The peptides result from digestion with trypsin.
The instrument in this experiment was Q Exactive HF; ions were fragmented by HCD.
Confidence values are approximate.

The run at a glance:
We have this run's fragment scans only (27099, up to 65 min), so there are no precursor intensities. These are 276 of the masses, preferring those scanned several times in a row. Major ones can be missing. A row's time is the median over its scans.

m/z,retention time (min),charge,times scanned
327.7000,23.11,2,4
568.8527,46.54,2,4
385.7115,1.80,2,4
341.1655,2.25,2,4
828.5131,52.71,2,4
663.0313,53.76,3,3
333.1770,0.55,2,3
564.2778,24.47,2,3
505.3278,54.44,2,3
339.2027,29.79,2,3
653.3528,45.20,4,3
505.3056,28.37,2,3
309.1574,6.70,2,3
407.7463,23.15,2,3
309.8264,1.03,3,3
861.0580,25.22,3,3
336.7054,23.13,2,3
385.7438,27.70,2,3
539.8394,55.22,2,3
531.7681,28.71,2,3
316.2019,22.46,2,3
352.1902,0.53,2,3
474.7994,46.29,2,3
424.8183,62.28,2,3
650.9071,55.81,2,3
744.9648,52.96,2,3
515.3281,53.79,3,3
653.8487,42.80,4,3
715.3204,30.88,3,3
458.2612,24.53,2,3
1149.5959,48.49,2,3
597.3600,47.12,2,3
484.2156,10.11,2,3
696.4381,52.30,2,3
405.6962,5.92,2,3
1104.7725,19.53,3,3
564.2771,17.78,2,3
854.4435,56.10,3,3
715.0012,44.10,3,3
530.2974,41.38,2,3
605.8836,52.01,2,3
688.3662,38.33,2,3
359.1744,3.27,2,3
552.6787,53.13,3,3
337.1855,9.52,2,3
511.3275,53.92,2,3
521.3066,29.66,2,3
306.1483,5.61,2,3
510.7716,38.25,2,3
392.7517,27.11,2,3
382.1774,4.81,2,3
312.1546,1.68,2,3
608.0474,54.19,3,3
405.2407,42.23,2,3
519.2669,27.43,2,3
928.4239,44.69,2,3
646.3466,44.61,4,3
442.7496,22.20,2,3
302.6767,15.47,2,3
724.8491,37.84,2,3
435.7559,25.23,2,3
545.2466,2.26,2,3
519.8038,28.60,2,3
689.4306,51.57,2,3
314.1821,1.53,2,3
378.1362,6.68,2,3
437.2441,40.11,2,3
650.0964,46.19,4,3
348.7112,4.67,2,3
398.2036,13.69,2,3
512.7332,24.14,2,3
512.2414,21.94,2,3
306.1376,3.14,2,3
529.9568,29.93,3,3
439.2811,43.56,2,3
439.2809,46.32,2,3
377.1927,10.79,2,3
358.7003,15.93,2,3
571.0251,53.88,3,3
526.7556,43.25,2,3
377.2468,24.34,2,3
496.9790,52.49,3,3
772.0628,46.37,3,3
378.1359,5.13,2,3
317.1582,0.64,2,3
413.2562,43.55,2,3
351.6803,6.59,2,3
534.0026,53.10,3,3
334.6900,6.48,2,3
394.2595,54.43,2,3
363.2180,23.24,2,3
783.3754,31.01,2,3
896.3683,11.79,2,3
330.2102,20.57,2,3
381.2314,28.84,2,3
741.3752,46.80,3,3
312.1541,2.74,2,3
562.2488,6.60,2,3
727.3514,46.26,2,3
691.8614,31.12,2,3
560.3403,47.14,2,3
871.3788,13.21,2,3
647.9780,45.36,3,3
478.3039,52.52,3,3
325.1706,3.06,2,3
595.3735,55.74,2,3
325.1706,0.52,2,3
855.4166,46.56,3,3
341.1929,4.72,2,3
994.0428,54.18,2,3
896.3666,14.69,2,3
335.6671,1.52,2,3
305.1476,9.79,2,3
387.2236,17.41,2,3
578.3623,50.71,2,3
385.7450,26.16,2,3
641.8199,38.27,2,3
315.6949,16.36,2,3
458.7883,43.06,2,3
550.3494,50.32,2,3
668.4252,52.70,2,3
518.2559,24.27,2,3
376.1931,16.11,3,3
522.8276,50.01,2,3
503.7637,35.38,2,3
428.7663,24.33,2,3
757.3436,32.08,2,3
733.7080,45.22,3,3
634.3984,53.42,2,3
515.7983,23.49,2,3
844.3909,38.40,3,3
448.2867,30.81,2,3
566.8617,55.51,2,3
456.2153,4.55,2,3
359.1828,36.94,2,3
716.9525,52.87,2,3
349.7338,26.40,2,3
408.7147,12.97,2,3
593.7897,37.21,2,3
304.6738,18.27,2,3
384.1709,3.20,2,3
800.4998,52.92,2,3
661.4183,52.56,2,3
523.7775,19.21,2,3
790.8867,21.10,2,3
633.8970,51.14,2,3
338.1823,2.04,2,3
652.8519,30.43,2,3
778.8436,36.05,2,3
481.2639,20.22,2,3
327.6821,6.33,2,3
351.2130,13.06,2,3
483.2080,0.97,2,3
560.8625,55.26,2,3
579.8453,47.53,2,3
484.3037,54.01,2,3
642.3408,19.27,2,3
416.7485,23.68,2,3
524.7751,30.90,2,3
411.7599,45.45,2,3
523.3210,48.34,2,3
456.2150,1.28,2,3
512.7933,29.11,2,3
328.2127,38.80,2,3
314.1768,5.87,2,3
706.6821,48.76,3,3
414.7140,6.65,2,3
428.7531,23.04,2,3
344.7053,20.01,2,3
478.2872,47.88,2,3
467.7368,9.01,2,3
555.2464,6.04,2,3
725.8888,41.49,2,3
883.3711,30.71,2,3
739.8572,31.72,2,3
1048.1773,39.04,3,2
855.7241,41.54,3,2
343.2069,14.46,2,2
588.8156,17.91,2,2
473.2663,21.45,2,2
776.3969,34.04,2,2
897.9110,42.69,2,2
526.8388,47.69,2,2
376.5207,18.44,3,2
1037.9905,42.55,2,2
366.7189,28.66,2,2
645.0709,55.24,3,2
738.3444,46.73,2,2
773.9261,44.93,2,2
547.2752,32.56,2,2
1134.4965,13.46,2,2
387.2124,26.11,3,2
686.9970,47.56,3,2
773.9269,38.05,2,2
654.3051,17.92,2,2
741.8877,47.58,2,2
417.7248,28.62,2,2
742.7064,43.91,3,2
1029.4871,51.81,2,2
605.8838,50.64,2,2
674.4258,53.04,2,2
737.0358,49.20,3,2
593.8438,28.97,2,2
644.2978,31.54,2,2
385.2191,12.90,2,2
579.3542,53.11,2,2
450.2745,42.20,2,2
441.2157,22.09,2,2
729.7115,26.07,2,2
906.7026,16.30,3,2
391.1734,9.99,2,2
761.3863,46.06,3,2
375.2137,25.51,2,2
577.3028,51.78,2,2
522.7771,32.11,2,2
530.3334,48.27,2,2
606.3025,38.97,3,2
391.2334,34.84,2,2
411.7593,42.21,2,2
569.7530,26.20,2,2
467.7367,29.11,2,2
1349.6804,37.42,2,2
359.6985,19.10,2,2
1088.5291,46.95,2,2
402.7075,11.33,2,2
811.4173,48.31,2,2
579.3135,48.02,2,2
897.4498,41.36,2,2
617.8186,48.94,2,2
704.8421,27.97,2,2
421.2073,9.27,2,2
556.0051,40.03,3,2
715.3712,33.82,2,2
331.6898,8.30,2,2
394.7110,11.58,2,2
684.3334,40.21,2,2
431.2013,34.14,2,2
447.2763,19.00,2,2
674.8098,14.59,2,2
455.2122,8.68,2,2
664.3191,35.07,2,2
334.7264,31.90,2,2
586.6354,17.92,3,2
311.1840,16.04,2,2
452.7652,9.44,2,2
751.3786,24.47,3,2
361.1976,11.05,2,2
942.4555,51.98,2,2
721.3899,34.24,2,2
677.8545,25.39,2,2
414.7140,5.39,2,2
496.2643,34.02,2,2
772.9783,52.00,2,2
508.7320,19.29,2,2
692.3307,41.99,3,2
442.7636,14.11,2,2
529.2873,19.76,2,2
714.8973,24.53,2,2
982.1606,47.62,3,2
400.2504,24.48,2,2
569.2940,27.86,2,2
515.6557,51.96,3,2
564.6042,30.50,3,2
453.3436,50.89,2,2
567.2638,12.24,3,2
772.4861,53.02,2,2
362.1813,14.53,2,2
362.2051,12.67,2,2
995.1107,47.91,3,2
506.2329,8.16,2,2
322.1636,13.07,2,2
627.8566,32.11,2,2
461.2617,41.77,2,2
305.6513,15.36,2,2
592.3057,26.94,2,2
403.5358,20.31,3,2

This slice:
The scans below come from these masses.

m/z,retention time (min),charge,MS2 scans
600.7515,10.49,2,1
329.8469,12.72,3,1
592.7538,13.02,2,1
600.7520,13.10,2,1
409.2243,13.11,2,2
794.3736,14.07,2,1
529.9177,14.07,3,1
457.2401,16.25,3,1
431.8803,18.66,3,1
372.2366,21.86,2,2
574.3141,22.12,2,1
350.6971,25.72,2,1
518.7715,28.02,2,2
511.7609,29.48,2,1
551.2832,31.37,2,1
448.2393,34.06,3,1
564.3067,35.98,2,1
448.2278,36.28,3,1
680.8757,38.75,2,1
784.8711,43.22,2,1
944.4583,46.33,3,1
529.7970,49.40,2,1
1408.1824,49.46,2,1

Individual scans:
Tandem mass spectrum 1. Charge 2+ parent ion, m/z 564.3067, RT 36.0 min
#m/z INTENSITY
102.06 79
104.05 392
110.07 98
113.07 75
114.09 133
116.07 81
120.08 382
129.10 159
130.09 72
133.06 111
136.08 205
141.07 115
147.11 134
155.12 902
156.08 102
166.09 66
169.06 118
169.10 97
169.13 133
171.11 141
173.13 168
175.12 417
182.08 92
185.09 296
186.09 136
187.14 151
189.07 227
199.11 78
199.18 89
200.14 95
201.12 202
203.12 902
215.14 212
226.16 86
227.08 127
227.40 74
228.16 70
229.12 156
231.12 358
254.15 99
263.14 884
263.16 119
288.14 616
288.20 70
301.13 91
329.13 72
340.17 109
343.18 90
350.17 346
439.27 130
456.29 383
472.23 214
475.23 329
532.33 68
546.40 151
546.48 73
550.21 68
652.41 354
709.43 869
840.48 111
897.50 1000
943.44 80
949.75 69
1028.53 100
What each peak is: 175.12 (y1 +R), 288.20 (y2 +I), 456.29 (y4 +PA), 652.41 (y6 +PV), 709.43 (y7 +G), 840.48 (y8 +M), 897.50 (y9 +G), 1028.53 (y10 +M), 231.12 (b2 +VM), 288.14 (b3 +G), 439.27 (y4-NH3), 203.12 (a2), 169.10 (internal-PA), 189.07 (internal-MG), 254.15 (internal-GPV), 104.05 (immonium M)
Candidate peptides: {"VMGMGPVPAIR": "99%"}

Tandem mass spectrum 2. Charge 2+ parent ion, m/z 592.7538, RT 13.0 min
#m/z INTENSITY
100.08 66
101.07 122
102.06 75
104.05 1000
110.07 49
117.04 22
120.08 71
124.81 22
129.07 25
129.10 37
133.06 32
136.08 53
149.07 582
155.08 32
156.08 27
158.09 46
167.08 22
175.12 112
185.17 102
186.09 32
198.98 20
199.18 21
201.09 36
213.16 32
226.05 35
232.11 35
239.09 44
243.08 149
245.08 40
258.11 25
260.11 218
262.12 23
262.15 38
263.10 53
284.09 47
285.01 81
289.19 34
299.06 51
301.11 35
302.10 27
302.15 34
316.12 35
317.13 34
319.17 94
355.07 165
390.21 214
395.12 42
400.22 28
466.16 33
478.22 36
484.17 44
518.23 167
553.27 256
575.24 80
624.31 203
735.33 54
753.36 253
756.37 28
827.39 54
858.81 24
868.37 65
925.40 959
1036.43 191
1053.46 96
What each peak is: 175.12 (y1 +R), 262.15 (y2 +S), 319.17 (y3 +G), 390.21 (y4 +A), 553.27 (y5 +Y), 624.31 (y6 +A), 753.36 (y7 +E), 925.40 (y9 +GD), 1053.46 (y10 +Q), 260.11 (b2 +MQ), 317.13 (b3 +G), 158.09 (y1-NH3), 302.15 (y3-NH3), 735.33 (y7-H2O), 1036.43 (y10-NH3), 518.23 (y10-H2O 2+), 243.08 (b2-NH3), 232.11 (a2), 129.07 (internal-AG), 186.09 (internal-QG), 201.09 (internal-EA), 245.08 (internal-DE), 284.09 (internal-GDE-H2O), 301.11 (internal-QGD), 302.10 (internal-GDE), 316.12 (internal-DEA), 101.07 (immonium Q), 102.06 (immonium E), 104.05 (immonium M), 136.08 (immonium Y)
Candidate peptides: {"MQGDEAYAGSR": "99%"}

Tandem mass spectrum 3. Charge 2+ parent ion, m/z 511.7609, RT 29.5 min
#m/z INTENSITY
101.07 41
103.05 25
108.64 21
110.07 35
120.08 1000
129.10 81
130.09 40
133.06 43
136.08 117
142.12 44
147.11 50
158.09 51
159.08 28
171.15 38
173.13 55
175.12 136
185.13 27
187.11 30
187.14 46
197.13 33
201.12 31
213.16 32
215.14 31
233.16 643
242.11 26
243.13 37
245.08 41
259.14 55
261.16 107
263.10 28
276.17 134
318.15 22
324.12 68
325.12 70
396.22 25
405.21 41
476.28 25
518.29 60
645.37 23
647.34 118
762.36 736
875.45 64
What each peak is: 175.12 (y1 +R), 276.17 (y2 +T), 405.21 (y3 +E), 518.29 (y4 +L), 647.34 (y5 +E), 762.36 (y6 +D), 875.45 (y7 +I), 261.16 (b2 +FI), 158.09 (y1-NH3), 259.14 (y2-NH3), 233.16 (a2), 215.14 (internal-EL-CO), 243.13 (internal-EL), 245.08 (internal-DE), 120.08 (immonium F)
Candidate peptides: {"FIDELETR": "99%"}

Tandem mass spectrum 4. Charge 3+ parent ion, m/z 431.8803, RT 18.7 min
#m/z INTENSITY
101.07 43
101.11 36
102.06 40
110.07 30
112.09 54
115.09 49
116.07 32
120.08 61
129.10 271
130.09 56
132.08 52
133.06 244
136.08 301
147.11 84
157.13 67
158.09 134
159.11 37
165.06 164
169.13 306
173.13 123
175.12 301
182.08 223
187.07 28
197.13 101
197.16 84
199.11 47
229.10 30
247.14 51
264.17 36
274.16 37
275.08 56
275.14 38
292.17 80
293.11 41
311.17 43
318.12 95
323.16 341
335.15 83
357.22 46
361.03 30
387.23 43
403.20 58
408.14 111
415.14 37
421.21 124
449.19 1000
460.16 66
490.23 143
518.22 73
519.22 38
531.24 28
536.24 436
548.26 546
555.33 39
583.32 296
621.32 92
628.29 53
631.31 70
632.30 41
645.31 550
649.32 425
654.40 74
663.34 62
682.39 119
What each peak is: 175.12 (y1 +R), 335.15 (y2 +C[+57.0215]), 449.19 (y3 +N), 548.26 (y4 +V), 645.31 (y5 +P), 323.16 (y5 2+), 292.17 (b2 +KY), 421.21 (b3 +E), 536.24 (b4 +D), 649.32 (b5 +L), 158.09 (y1-NH3), 318.12 (y2-NH3), 531.24 (y4-NH3), 628.29 (y5-NH3), 274.16 (b2-H2O), 275.14 (b2-NH3), 403.20 (b3-H2O), 518.22 (b4-H2O), 631.31 (b5-H2O), 101.11 (a1), 264.17 (a2), 621.32 (a5), 169.13 (internal-PV-CO), 197.13 (internal-PV), 275.08 (internal-NC[+57.0215]), 293.11 (internal-YE), 311.17 (internal-PVN), 408.14 (internal-YED), 102.06 (immonium E), 112.09 (immonium R-NH3), 136.08 (immonium Y)
Candidate peptides: {"KYEDLPVNC[+57.0215]R": "99%"}

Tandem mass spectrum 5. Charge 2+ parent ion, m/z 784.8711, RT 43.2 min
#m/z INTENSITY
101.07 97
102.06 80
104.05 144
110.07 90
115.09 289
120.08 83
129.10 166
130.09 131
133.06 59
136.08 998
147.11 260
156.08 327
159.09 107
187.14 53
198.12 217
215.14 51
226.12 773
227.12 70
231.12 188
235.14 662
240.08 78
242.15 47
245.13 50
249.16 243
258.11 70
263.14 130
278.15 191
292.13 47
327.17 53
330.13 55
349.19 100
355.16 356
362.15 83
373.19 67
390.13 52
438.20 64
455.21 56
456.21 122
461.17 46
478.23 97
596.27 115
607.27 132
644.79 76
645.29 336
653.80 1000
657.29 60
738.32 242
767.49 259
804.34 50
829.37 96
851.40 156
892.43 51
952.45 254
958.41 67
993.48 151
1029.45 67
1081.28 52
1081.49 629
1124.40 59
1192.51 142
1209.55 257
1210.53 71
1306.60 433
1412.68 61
What each peak is: 147.11 (y1 +K), 278.15 (y2 +M), 349.19 (y3 +A), 478.23 (y4 +E), 607.27 (y5 +E), 738.32 (y6 +M), 851.40 (y7 +L), 952.45 (y8 +T), 1081.49 (y9 +E), 1209.55 (y10 +Q), 1306.60 (y11 +P), 653.80 (y11 2+), 263.14 (b2 +VY), 129.10 (y1-H2O), 130.09 (y1-NH3), 596.27 (y10-H2O 2+), 644.79 (y11-H2O 2+), 645.29 (y11-NH3 2+), 235.14 (a2), 187.14 (internal-TL-CO), 198.12 (internal-PQ-CO), 215.14 (internal-TL), 226.12 (internal-PQ), 245.13 (internal-LM), 258.11 (internal-QE), 330.13 (internal-EEA), 355.16 (internal-PQE), 390.13 (internal-MEE), 456.21 (internal-PQET), 461.17 (internal-MEEA), 101.07 (immonium Q), 102.06 (immonium E), 104.05 (immonium M), 136.08 (immonium Y)
Candidate peptides: {"VYPQETLMEEAMK": "99%"}

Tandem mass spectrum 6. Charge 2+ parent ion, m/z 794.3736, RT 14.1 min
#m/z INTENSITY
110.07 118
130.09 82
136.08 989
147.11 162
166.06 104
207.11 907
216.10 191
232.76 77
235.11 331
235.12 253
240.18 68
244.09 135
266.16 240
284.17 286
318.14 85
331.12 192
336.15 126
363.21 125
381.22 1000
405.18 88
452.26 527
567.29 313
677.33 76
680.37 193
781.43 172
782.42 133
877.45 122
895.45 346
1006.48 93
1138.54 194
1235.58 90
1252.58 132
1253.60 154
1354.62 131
What each peak is: 147.11 (y1 +K), 284.17 (y2 +H), 381.22 (y3 +P), 452.26 (y4 +A), 567.29 (y5 +D), 680.37 (y6 +L), 781.43 (y7 +T), 895.45 (y8 +N), 1138.54 (y10 +DQ), 1252.58 (y11 +N), 677.33 (y12 2+ +T), 235.11 (b2 +AY), 336.15 (b3 +T), 130.09 (y1-NH3), 266.16 (y2-H2O), 363.21 (y3-H2O), 877.45 (y8-H2O), 1006.48 (y9-NH3), 1235.58 (y11-NH3), 318.14 (b3-H2O), 207.11 (a2), 216.10 (internal-TN), 235.12 (internal-PH), 244.09 (internal-DQ), 331.12 (internal-TND), 110.07 (immonium H), 136.08 (immonium Y)
Candidate peptides: {"AYTNDQNTLDAPHK": "99%"}

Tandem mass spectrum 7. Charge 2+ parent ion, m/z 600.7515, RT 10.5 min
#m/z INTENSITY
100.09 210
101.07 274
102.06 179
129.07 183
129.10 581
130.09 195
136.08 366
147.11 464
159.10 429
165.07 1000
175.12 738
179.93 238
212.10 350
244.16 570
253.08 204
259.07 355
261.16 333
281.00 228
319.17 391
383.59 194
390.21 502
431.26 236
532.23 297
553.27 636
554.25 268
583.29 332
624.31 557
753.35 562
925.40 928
Compared with scan 2, the neutral mass is about 16.00 Da heavier. Recurring here: scan 2's y1, y3, y4, y5, y6, y7 and y9.
What each peak is: 175.12 (y1 +R), 319.17 (y3 +GS), 390.21 (y4 +A), 553.27 (y5 +Y), 624.31 (y6 +A), 753.35 (y7 +E), 925.40 (y9 +GD), 212.10 (b2-CH4SO), 259.07 (b2-NH3), 129.07 (internal-AG), 101.07 (immonium Q), 102.06 (immonium E), 136.08 (immonium Y)
Candidate peptides: {"M[+15.9949]QGDEAYAGSR": "99%"}

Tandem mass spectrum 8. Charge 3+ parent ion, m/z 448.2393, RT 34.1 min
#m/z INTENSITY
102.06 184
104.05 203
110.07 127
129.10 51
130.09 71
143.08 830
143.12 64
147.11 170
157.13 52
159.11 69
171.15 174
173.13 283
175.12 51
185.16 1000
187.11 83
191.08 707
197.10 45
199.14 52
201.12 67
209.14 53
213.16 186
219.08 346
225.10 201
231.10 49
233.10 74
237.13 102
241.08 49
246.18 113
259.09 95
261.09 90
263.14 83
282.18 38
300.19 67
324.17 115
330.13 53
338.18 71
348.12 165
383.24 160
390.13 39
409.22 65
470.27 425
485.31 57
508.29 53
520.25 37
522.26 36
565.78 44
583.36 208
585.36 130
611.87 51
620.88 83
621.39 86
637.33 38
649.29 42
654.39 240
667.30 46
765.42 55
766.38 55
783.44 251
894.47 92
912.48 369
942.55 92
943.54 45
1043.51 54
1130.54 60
What each peak is: 147.11 (y1 +K), 246.18 (y2 +V), 383.24 (y3 +H), 470.27 (y4 +S), 583.36 (y5 +I), 654.39 (y6 +A), 783.44 (y7 +E), 912.48 (y8 +E), 1043.51 (y9 +M), 522.26 (y9 2+), 565.78 (y10 2+ +S), 213.16 (b2 +IV), 300.19 (b3 +S), 129.10 (y1-H2O), 130.09 (y1-NH3), 765.42 (y7-H2O), 894.47 (y8-H2O), 282.18 (b3-H2O), 185.16 (a2), 159.11 (internal-VS-CO), 173.13 (internal-IS-CO), 187.11 (internal-VS), 191.08 (internal-SM-CO), 197.10 (internal-SH-CO), 201.12 (internal-IS), 209.14 (internal-HV-CO), 219.08 (internal-SM), 225.10 (internal-SH), 231.10 (internal-EE-CO), 233.10 (internal-ME-CO), 237.13 (internal-HV), 241.08 (internal-EE-H2O), 259.09 (internal-EE), 261.09 (internal-ME), 324.17 (internal-SHV), 330.13 (internal-EEA), 338.18 (internal-ISH), 348.12 (internal-SME), 390.13 (internal-MEE), 102.06 (immonium E), 104.05 (immonium M), 110.07 (immonium H)
Candidate peptides: {"IVSMEEAISHVK": "99%"}

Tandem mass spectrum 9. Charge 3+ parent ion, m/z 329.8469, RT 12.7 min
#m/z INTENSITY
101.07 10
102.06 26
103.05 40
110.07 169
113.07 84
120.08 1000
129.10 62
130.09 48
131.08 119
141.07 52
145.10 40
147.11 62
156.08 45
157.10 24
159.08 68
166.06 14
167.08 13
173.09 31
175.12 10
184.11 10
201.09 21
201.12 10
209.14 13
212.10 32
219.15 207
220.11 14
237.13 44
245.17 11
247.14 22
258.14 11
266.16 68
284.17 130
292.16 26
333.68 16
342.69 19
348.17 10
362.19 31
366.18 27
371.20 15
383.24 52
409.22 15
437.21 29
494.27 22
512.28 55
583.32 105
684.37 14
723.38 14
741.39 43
What each peak is: 147.11 (y1 +K), 284.17 (y2 +H), 383.24 (y3 +V), 512.28 (y4 +E), 583.32 (y5 +A), 292.16 (y5 2+), 684.37 (y6 +T), 342.69 (y6 2+), 741.39 (y7 +G), 371.20 (y7 2+), 247.14 (b2 +FV), 129.10 (y1-H2O), 130.09 (y1-NH3), 266.16 (y2-H2O), 494.27 (y4-H2O), 333.68 (y6-H2O 2+), 723.38 (y7-H2O), 362.19 (y7-H2O 2+), 219.15 (a2), 131.08 (internal-GT-CO), 141.07 (internal-GT-H2O), 145.10 (internal-TA-CO), 157.10 (internal-VG), 159.08 (internal-GT), 173.09 (internal-TA), 201.09 (internal-AE), 209.14 (internal-VH-CO), 237.13 (internal-VH), 258.14 (internal-VGT), 348.17 (internal-EVH-H2O), 366.18 (internal-EVH), 437.21 (internal-AEVH), 102.06 (immonium E), 110.07 (immonium H), 120.08 (immonium F)
Candidate peptides: {"FVGTAEVHK": "99%"}

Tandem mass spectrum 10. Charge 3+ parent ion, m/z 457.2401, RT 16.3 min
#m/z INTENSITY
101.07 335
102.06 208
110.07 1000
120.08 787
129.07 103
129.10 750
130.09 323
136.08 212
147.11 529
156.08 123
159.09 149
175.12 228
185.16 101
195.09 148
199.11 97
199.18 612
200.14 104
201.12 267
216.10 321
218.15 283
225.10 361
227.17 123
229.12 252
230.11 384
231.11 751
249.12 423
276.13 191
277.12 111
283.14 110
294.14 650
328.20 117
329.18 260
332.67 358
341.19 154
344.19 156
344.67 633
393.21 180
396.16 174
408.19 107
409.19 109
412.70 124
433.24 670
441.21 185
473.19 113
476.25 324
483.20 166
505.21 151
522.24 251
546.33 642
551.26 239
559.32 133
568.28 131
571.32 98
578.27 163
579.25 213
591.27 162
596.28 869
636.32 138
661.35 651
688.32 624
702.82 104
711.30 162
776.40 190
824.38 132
What each peak is: 147.11 (y1 +K), 218.15 (y2 +A), 433.24 (y4 +SQ), 546.33 (y5 +L), 661.35 (y6 +D), 201.12 (b2 +IS), 596.28 (b6), 412.70 (b8 2+ +ID), 129.10 (y1-H2O), 130.09 (y1-NH3), 200.14 (y2-H2O), 328.20 (y3-H2O), 329.18 (y3-NH3), 578.27 (b6-H2O), 579.25 (b6-NH3), 568.28 (a6), 396.16 (internal-HSGN), 101.07 (immonium Q), 110.07 (immonium H)
Candidate peptides: {"ISHSGNIDLSQAK": "99%"}

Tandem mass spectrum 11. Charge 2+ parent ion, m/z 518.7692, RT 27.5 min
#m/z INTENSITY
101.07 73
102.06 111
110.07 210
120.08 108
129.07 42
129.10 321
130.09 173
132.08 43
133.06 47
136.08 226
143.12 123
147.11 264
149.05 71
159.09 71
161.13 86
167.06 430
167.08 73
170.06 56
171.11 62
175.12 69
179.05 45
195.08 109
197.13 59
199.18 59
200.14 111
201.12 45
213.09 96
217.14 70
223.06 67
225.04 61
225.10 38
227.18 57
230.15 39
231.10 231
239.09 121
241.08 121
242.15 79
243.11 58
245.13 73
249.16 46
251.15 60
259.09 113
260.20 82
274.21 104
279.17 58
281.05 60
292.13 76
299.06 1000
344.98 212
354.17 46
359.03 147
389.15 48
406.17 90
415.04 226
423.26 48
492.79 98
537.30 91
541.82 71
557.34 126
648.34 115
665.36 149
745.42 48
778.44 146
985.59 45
What each peak is: 147.11 (y1 +K), 260.20 (y2 +I), 423.26 (y3 +Y), 537.30 (y4 +N), 665.36 (y5 +Q), 778.44 (y6 +I), 259.09 (b2 +EE), 129.10 (y1-H2O), 130.09 (y1-NH3), 648.34 (y5-NH3), 241.08 (b2-H2O), 354.17 (b3-H2O), 102.06 (a1), 231.10 (a2), 406.17 (internal-QNY), 101.07 (immonium Q), 136.08 (immonium Y)
Candidate peptides: {"EEIQNYIK": "99%"}

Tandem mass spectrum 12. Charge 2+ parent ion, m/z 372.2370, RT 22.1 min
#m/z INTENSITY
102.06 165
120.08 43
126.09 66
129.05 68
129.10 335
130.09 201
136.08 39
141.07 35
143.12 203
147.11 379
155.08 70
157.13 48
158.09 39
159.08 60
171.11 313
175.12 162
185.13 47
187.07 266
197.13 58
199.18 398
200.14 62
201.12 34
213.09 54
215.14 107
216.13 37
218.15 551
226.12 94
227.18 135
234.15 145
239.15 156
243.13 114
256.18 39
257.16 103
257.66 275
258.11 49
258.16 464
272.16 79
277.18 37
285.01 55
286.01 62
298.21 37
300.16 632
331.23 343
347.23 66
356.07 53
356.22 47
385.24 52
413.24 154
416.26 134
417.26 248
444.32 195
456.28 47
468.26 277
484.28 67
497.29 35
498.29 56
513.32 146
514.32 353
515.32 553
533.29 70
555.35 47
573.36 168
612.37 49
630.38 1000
What each peak is: 147.11 (y1 +K), 218.15 (y2 +A), 331.23 (y3 +L), 444.32 (y4 +I), 573.36 (y5 +E), 630.38 (y6 +G), 171.11 (b2 +LG), 300.16 (b3 +E), 413.24 (b4 +I), 129.10 (y1-H2O), 130.09 (y1-NH3), 200.14 (y2-H2O), 201.12 (y2-NH3), 555.35 (y5-H2O), 612.37 (y6-H2O), 143.12 (a2), 272.16 (a3), 385.24 (a4), 157.13 (internal-LA-CO), 159.08 (internal-GE-CO), 185.13 (internal-LA), 187.07 (internal-GE), 199.18 (internal-IL-CO), 215.14 (internal-EI-CO), 227.18 (internal-IL), 243.13 (internal-EI), 298.21 (internal-ILA), 356.22 (internal-EIL), 102.06 (immonium E)
Candidate peptides: {"LGEILAK": "99%"}

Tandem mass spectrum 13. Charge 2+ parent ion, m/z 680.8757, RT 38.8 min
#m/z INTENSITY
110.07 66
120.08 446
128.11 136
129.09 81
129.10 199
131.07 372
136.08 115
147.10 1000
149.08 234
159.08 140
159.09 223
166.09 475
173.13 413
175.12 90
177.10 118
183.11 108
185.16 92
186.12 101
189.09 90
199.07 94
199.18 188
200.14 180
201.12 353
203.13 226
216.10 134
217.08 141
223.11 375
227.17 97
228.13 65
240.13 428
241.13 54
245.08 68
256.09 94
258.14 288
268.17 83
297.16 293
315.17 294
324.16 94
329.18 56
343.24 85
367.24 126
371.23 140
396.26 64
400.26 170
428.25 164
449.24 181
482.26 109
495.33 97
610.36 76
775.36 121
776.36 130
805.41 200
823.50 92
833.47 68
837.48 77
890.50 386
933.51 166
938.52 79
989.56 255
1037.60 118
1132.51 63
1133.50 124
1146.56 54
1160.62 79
What each peak is: 166.09 (y1 +F), 223.11 (y2 +G), 324.16 (y3 +T), 805.41 (y8), 933.51 (y9 +K), 1160.62 (y11 +NI), 201.12 (b2 +VT), 315.17 (b3 +N), 428.25 (b4 +I), 823.50 (b8), 1037.60 (b10 +VD), 183.11 (b2-H2O), 297.16 (b3-H2O), 173.13 (a2), 400.26 (a4), 268.17 (internal-PGL), 329.18 (internal-TNI), 367.24 (internal-PGLV), 396.26 (internal-IKPG), 482.26 (internal-PGLVD), 120.08 (immonium F)
Candidate peptides: {"VTNIKPGLVDTGF": "99%"}

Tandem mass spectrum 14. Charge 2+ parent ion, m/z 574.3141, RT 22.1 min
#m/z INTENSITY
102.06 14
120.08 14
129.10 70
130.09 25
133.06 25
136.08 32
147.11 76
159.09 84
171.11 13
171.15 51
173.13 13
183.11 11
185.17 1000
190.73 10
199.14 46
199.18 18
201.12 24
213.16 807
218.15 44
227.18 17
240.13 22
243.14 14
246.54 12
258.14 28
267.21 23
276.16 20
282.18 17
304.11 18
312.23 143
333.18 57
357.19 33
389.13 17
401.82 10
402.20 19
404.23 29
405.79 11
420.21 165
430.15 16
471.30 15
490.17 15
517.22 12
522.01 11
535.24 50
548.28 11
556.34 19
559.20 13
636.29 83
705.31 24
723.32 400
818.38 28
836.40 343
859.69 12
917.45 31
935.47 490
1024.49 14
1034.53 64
What each peak is: 147.11 (y1 +K), 276.16 (y2 +E), 333.18 (y3 +G), 420.21 (y4 +S), 535.24 (y5 +D), 636.29 (y6 +T), 723.32 (y7 +S), 836.40 (y8 +L), 935.47 (y9 +V), 1034.53 (y10 +V), 213.16 (b2 +IV), 312.23 (b3 +V), 129.10 (y1-H2O), 130.09 (y1-NH3), 258.14 (y2-H2O), 402.20 (y4-H2O), 517.22 (y5-H2O), 705.31 (y7-H2O), 818.38 (y8-H2O), 917.45 (y9-H2O), 185.17 (a2), 171.15 (internal-VV-CO), 173.13 (internal-LS-CO), 183.11 (internal-LS-H2O), 199.14 (internal-VV), 201.12 (internal-LS), 304.11 (internal-STD), 389.13 (internal-DSGE), 102.06 (immonium E)
Candidate peptides: {"IVVLSTDSGEK": "99%"}

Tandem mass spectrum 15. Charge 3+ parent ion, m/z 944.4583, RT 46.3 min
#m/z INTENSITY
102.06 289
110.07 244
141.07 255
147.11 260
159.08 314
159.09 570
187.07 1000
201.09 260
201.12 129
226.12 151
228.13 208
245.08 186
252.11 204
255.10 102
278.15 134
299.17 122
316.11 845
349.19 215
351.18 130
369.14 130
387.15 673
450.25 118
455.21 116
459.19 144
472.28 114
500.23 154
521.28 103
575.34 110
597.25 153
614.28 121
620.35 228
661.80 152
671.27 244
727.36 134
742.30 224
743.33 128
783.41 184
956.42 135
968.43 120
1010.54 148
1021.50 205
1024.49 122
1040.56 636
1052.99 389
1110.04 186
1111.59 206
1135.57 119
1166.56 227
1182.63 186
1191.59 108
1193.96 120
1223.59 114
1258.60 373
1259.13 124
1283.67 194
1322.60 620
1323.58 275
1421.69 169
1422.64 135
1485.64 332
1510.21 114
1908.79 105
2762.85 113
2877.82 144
Against scan 5, this peptide measures about 1262.63 Da heavier. Recurring here: that scan's y1, y2 and y3.
What each peak is: 147.11 (y1 +K), 278.15 (y2 +M), 349.19 (y3 +A), 968.43 (y8), 1322.60 (y11 +PQE), 661.80 (y11 2+), 1485.64 (y12 +Y), 743.33 (y12 2+), 1024.49 (y17 2+), 1052.99 (y18 2+ +G), 1166.56 (y20 2+ +NI), 187.07 (b2 +AD), 316.11 (b3 +E), 387.15 (b4 +A), 500.23 (b5 +L), 614.28 (b6 +N), 727.36 (b7 +I), 1258.60 (y11-CH4SO), 369.14 (b4-H2O), 597.25 (b6-NH3), 159.08 (a2), 201.09 (internal-EA), 226.12 (internal-PQ), 228.13 (internal-LN), 245.08 (internal-DE), 252.11 (internal-NH), 299.17 (internal-ALN), 351.18 (internal-VNH), 450.25 (internal-VNHV), 102.06 (immonium E), 110.07 (immonium H)
Candidate peptides: {"ADEALNIGLVNHVYPQETLM[+15.9949]EEAMK": "99%"}

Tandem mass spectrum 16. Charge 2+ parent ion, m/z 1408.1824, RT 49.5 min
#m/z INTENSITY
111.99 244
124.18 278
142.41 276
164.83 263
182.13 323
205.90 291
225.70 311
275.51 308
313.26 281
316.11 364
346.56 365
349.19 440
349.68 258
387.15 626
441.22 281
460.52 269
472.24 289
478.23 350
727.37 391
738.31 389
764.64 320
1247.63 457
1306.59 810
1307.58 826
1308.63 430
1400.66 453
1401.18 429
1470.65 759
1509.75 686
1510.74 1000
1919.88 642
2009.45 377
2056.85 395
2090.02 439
Against scan 15, this peptide measures about 16.00 Da lighter. The peaks in common include scan 15's b3, b4, b7 and y3. Moved by the same mass: scan 15's y11 to 1306.59.
What each peak is: 349.19 (y3 +AMK), 478.23 (y4 +E), 738.31 (y6 +ME), 1306.59 (y11), 316.11 (b3 +ADE), 387.15 (b4 +A), 727.37 (b7 +LNI), 1247.63 (b12), 1509.75 (b14 +VY), 1307.58 (y11 13C), 1510.74 (b14 13C)
Candidate peptides: {"ADEALNIGLVNHVYPQETLMEEAMK": "90%"}

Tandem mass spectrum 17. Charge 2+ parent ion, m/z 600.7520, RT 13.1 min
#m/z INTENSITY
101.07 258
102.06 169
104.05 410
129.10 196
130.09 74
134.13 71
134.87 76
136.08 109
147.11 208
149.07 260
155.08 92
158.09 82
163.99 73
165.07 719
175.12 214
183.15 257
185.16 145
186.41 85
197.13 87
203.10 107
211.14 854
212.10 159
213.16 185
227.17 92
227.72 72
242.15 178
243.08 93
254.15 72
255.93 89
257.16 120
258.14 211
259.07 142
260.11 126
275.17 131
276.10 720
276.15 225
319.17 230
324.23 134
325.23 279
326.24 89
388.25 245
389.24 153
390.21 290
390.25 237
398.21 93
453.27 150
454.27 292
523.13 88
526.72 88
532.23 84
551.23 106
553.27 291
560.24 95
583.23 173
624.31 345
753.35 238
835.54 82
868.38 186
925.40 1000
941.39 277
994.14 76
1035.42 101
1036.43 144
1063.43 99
The same precursor as scan 7, but 3 min later. Recurring here: that scan's y1, y3, y4, y5, y6, y7 and y9.
What each peak is: 175.12 (y1 +R), 319.17 (y3 +GS), 390.21 (y4 +A), 553.27 (y5 +Y), 624.31 (y6 +A), 753.35 (y7 +E), 868.38 (y8 +D), 925.40 (y9 +G), 276.10 (b2 +M[+15.9949]Q), 158.09 (y1-NH3), 1036.43 (y10-NH3), 212.10 (b2-CH4SO), 259.07 (b2-NH3), 101.07 (immonium Q), 102.06 (immonium E), 104.05 (immonium M), 136.08 (immonium Y)
Candidate peptides: {"M[+15.9949]QGDEAYAGSR": "99%"}

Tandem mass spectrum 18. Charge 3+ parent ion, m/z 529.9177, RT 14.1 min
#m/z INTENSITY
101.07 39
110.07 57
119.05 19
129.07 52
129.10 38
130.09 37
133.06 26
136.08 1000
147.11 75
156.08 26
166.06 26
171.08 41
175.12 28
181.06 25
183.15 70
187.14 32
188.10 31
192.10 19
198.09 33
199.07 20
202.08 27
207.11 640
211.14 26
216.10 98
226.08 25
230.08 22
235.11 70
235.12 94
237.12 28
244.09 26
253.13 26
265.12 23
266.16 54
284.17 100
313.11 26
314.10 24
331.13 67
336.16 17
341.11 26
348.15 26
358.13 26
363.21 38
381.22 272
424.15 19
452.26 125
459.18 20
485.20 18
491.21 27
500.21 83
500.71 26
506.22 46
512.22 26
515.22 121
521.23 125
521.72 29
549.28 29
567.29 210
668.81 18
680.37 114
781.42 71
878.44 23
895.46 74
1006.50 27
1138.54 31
The same neutral mass as scan 6, in a different charge state and at about the same time. The peaks in common include scan 6's y2, y3, y4, y5, y6, y7, y8 and y10.
What each peak is: 147.11 (y1 +K), 284.17 (y2 +H), 381.22 (y3 +P), 452.26 (y4 +A), 567.29 (y5 +D), 680.37 (y6 +L), 781.42 (y7 +T), 895.46 (y8 +N), 1138.54 (y10 +DQ), 235.11 (b2 +AY), 336.16 (b3 +T), 129.10 (y1-H2O), 130.09 (y1-NH3), 266.16 (y2-H2O), 363.21 (y3-H2O), 549.28 (y5-H2O), 878.44 (y8-NH3), 1006.50 (y9-NH3), 668.81 (y12-NH3 2+), 207.11 (a2), 188.10 (internal-TN-CO), 198.09 (internal-TN-H2O), 202.08 (internal-ND-CO), 216.10 (internal-TN), 230.08 (internal-ND), 235.12 (internal-PH), 237.12 (internal-YT-CO), 244.09 (internal-DQ), 265.12 (internal-YT), 313.11 (internal-TND-H2O), 331.13 (internal-TND), 358.13 (internal-NDQ), 459.18 (internal-TNDQ), 101.07 (immonium Q), 110.07 (immonium H), 136.08 (immonium Y)
Candidate peptides: {"AYTNDQNTLDAPHK": "99%"}

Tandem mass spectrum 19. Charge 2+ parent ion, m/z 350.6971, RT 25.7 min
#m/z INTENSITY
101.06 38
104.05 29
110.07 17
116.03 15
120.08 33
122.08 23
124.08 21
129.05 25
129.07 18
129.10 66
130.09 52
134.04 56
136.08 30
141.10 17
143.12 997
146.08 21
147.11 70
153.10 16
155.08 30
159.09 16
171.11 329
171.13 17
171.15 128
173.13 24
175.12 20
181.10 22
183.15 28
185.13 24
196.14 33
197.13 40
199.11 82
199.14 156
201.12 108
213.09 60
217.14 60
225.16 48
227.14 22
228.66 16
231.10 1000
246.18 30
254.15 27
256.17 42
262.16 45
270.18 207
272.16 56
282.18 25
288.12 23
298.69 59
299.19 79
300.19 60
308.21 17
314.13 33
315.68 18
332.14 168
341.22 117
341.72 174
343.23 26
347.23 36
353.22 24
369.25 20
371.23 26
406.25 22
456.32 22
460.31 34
What each peak is: 134.04 (y1 +D), 231.10 (y2 +P), 332.14 (y3 +T), 171.11 (b2 +GI), 270.18 (b3 +V), 369.25 (b4 +V), 116.03 (y1-H2O), 213.09 (y2-H2O), 314.13 (y3-H2O), 153.10 (b2-H2O), 143.12 (a2), 171.15 (internal-VV-CO), 173.13 (internal-VT-CO), 181.10 (internal-TP-H2O), 199.11 (internal-TP), 199.14 (internal-VV), 201.12 (internal-VT), 282.18 (internal-VVT-H2O), 300.19 (internal-VVT)
Candidate peptides: {"GIVVTPD": "90%"}

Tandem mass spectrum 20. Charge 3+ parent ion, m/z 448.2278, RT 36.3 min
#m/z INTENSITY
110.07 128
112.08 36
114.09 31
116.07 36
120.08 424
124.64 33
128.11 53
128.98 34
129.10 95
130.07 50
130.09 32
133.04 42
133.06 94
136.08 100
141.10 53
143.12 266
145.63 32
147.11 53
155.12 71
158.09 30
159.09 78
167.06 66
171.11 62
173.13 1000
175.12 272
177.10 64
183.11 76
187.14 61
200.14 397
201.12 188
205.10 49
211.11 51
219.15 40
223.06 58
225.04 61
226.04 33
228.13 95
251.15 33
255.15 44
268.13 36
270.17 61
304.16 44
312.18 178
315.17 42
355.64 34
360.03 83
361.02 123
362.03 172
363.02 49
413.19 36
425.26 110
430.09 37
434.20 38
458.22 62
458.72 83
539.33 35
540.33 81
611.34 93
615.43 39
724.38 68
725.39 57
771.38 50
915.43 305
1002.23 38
What each peak is: 175.12 (y1 +R), 312.18 (y2 +H), 425.26 (y3 +I), 611.34 (y4 +W), 771.38 (y5 +C[+57.0215]), 915.43 (y7 +GS), 458.22 (y7 2+), 201.12 (b2 +SL), 315.17 (b3 +N), 158.09 (y1-NH3), 183.11 (b2-H2O), 173.13 (a2), 143.12 (internal-IG-CO), 171.11 (internal-IG), 200.14 (internal-LN-CO), 228.13 (internal-LN), 251.15 (internal-IH), 110.07 (immonium H), 133.04 (immonium C(cam)), 159.09 (immonium W)
Candidate peptides: {"SLNIGSC[+57.0215]WIHR": "99%"}

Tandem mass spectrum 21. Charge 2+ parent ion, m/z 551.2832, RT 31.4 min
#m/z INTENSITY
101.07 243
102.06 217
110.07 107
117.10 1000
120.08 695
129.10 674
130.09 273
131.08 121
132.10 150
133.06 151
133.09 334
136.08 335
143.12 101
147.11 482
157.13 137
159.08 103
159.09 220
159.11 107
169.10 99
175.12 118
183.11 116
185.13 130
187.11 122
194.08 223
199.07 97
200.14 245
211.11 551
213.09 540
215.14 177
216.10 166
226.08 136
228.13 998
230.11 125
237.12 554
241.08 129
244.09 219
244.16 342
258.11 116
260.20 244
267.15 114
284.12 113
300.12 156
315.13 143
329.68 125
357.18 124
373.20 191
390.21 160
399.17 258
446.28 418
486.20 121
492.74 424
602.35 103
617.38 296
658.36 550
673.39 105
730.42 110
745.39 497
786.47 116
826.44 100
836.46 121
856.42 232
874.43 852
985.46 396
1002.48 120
What each peak is: 147.11 (y1 +K), 260.20 (y2 +L), 446.28 (y3 +W), 658.36 (y5 +PD), 329.68 (y5 2+), 745.39 (y6 +S), 373.20 (y6 2+), 874.43 (y7 +E), 1002.48 (y8 +Q), 228.13 (b2 +VQ), 357.18 (b3 +E), 129.10 (y1-H2O), 130.09 (y1-NH3), 856.42 (y7-H2O), 985.46 (y8-NH3), 492.74 (y8-H2O 2+), 211.11 (b2-NH3), 200.14 (a2), 213.09 (internal-PD), 230.11 (internal-QE-CO), 258.11 (internal-QE), 300.12 (internal-SPD), 399.17 (internal-PDW), 486.20 (internal-SPDW), 101.07 (immonium Q), 102.06 (immonium E), 159.09 (immonium W)
Candidate peptides: {"VQESPDWLK": "99%"}

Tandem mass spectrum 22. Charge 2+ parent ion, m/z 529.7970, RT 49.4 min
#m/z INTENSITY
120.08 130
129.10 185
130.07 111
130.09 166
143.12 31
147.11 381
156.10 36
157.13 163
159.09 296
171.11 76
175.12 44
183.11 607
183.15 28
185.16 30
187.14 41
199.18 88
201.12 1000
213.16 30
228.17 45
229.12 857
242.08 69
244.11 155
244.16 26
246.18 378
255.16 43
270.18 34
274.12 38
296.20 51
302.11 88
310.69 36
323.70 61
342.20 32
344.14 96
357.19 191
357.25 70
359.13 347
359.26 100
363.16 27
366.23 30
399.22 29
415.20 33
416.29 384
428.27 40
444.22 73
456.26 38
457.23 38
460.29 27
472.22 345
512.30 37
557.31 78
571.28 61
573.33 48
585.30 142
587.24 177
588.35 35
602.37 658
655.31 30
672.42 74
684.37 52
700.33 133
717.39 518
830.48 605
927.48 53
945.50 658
What each peak is: 147.11 (y1 +K), 246.18 (y2 +V), 359.26 (y3 +L), 416.29 (y4 +G), 602.37 (y5 +W), 717.39 (y6 +D), 830.48 (y7 +L), 945.50 (y8 +D), 229.12 (b2 +LD), 342.20 (b3 +L), 457.23 (b4 +D), 700.33 (b6 +WG), 129.10 (y1-H2O), 130.09 (y1-NH3), 228.17 (y2-H2O), 201.12 (a2), 143.12 (internal-GL-CO), 171.11 (internal-GL), 185.16 (internal-LV-CO), 213.16 (internal-LV), 244.11 (internal-WG), 270.18 (internal-GLV), 274.12 (internal-DW-CO), 302.11 (internal-DW), 344.14 (internal-DLD), 357.19 (internal-WGL), 359.13 (internal-DWG), 415.20 (internal-LDW), 456.26 (internal-WGLV), 472.22 (internal-LDWG), 159.09 (immonium W)
Candidate peptides: {"LDLDWGLVK": "99%"}

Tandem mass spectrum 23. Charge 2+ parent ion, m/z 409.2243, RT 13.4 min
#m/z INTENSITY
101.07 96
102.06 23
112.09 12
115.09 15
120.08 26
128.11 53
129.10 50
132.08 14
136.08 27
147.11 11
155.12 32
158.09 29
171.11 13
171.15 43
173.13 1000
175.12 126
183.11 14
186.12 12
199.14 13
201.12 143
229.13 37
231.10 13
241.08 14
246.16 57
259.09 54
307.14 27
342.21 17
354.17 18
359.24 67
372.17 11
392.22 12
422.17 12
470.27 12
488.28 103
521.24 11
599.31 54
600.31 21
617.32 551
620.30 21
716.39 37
What each peak is: 175.12 (y1 +R), 246.16 (y2 +A), 359.24 (y3 +I), 488.28 (y4 +E), 617.32 (y5 +E), 716.39 (y6 +V), 201.12 (b2 +TV), 158.09 (y1-NH3), 229.13 (y2-NH3), 342.21 (y3-NH3), 470.27 (y4-H2O), 599.31 (y5-H2O), 183.11 (b2-H2O), 173.13 (a2), 231.10 (internal-EE-CO), 241.08 (internal-EE-H2O), 259.09 (internal-EE), 354.17 (internal-EEI-H2O), 372.17 (internal-EEI), 102.06 (immonium E), 112.09 (immonium R-NH3)
Candidate peptides: {"TVEEIAR": "99%"}

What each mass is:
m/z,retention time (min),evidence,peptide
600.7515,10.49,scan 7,M[+15.9949]QGDEAYAGSR
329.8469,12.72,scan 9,FVGTAEVHK
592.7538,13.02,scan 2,MQGDEAYAGSR
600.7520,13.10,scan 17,M[+15.9949]QGDEAYAGSR
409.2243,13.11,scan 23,TVEEIAR
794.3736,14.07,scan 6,AYTNDQNTLDAPHK
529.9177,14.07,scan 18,AYTNDQNTLDAPHK
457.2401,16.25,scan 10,ISHSGNIDLSQAK
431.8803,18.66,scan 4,KYEDLPVNC[+57.0215]R
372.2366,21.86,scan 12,LGEILAK
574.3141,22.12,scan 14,IVVLSTDSGEK
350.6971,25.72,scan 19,GIVVTPD
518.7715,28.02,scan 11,EEIQNYIK
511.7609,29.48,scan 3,FIDELETR
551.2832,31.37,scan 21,VQESPDWLK
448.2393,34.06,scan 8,IVSMEEAISHVK
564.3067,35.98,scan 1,VMGMGPVPAIR
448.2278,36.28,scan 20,SLNIGSC[+57.0215]WIHR
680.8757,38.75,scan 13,VTNIKPGLVDTGF
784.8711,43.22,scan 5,VYPQETLMEEAMK
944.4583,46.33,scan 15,ADEALNIGLVNHVYPQETLM[+15.9949]EEAMK
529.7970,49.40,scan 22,LDLDWGLVK
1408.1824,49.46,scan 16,ADEALNIGLVNHVYPQETLMEEAMK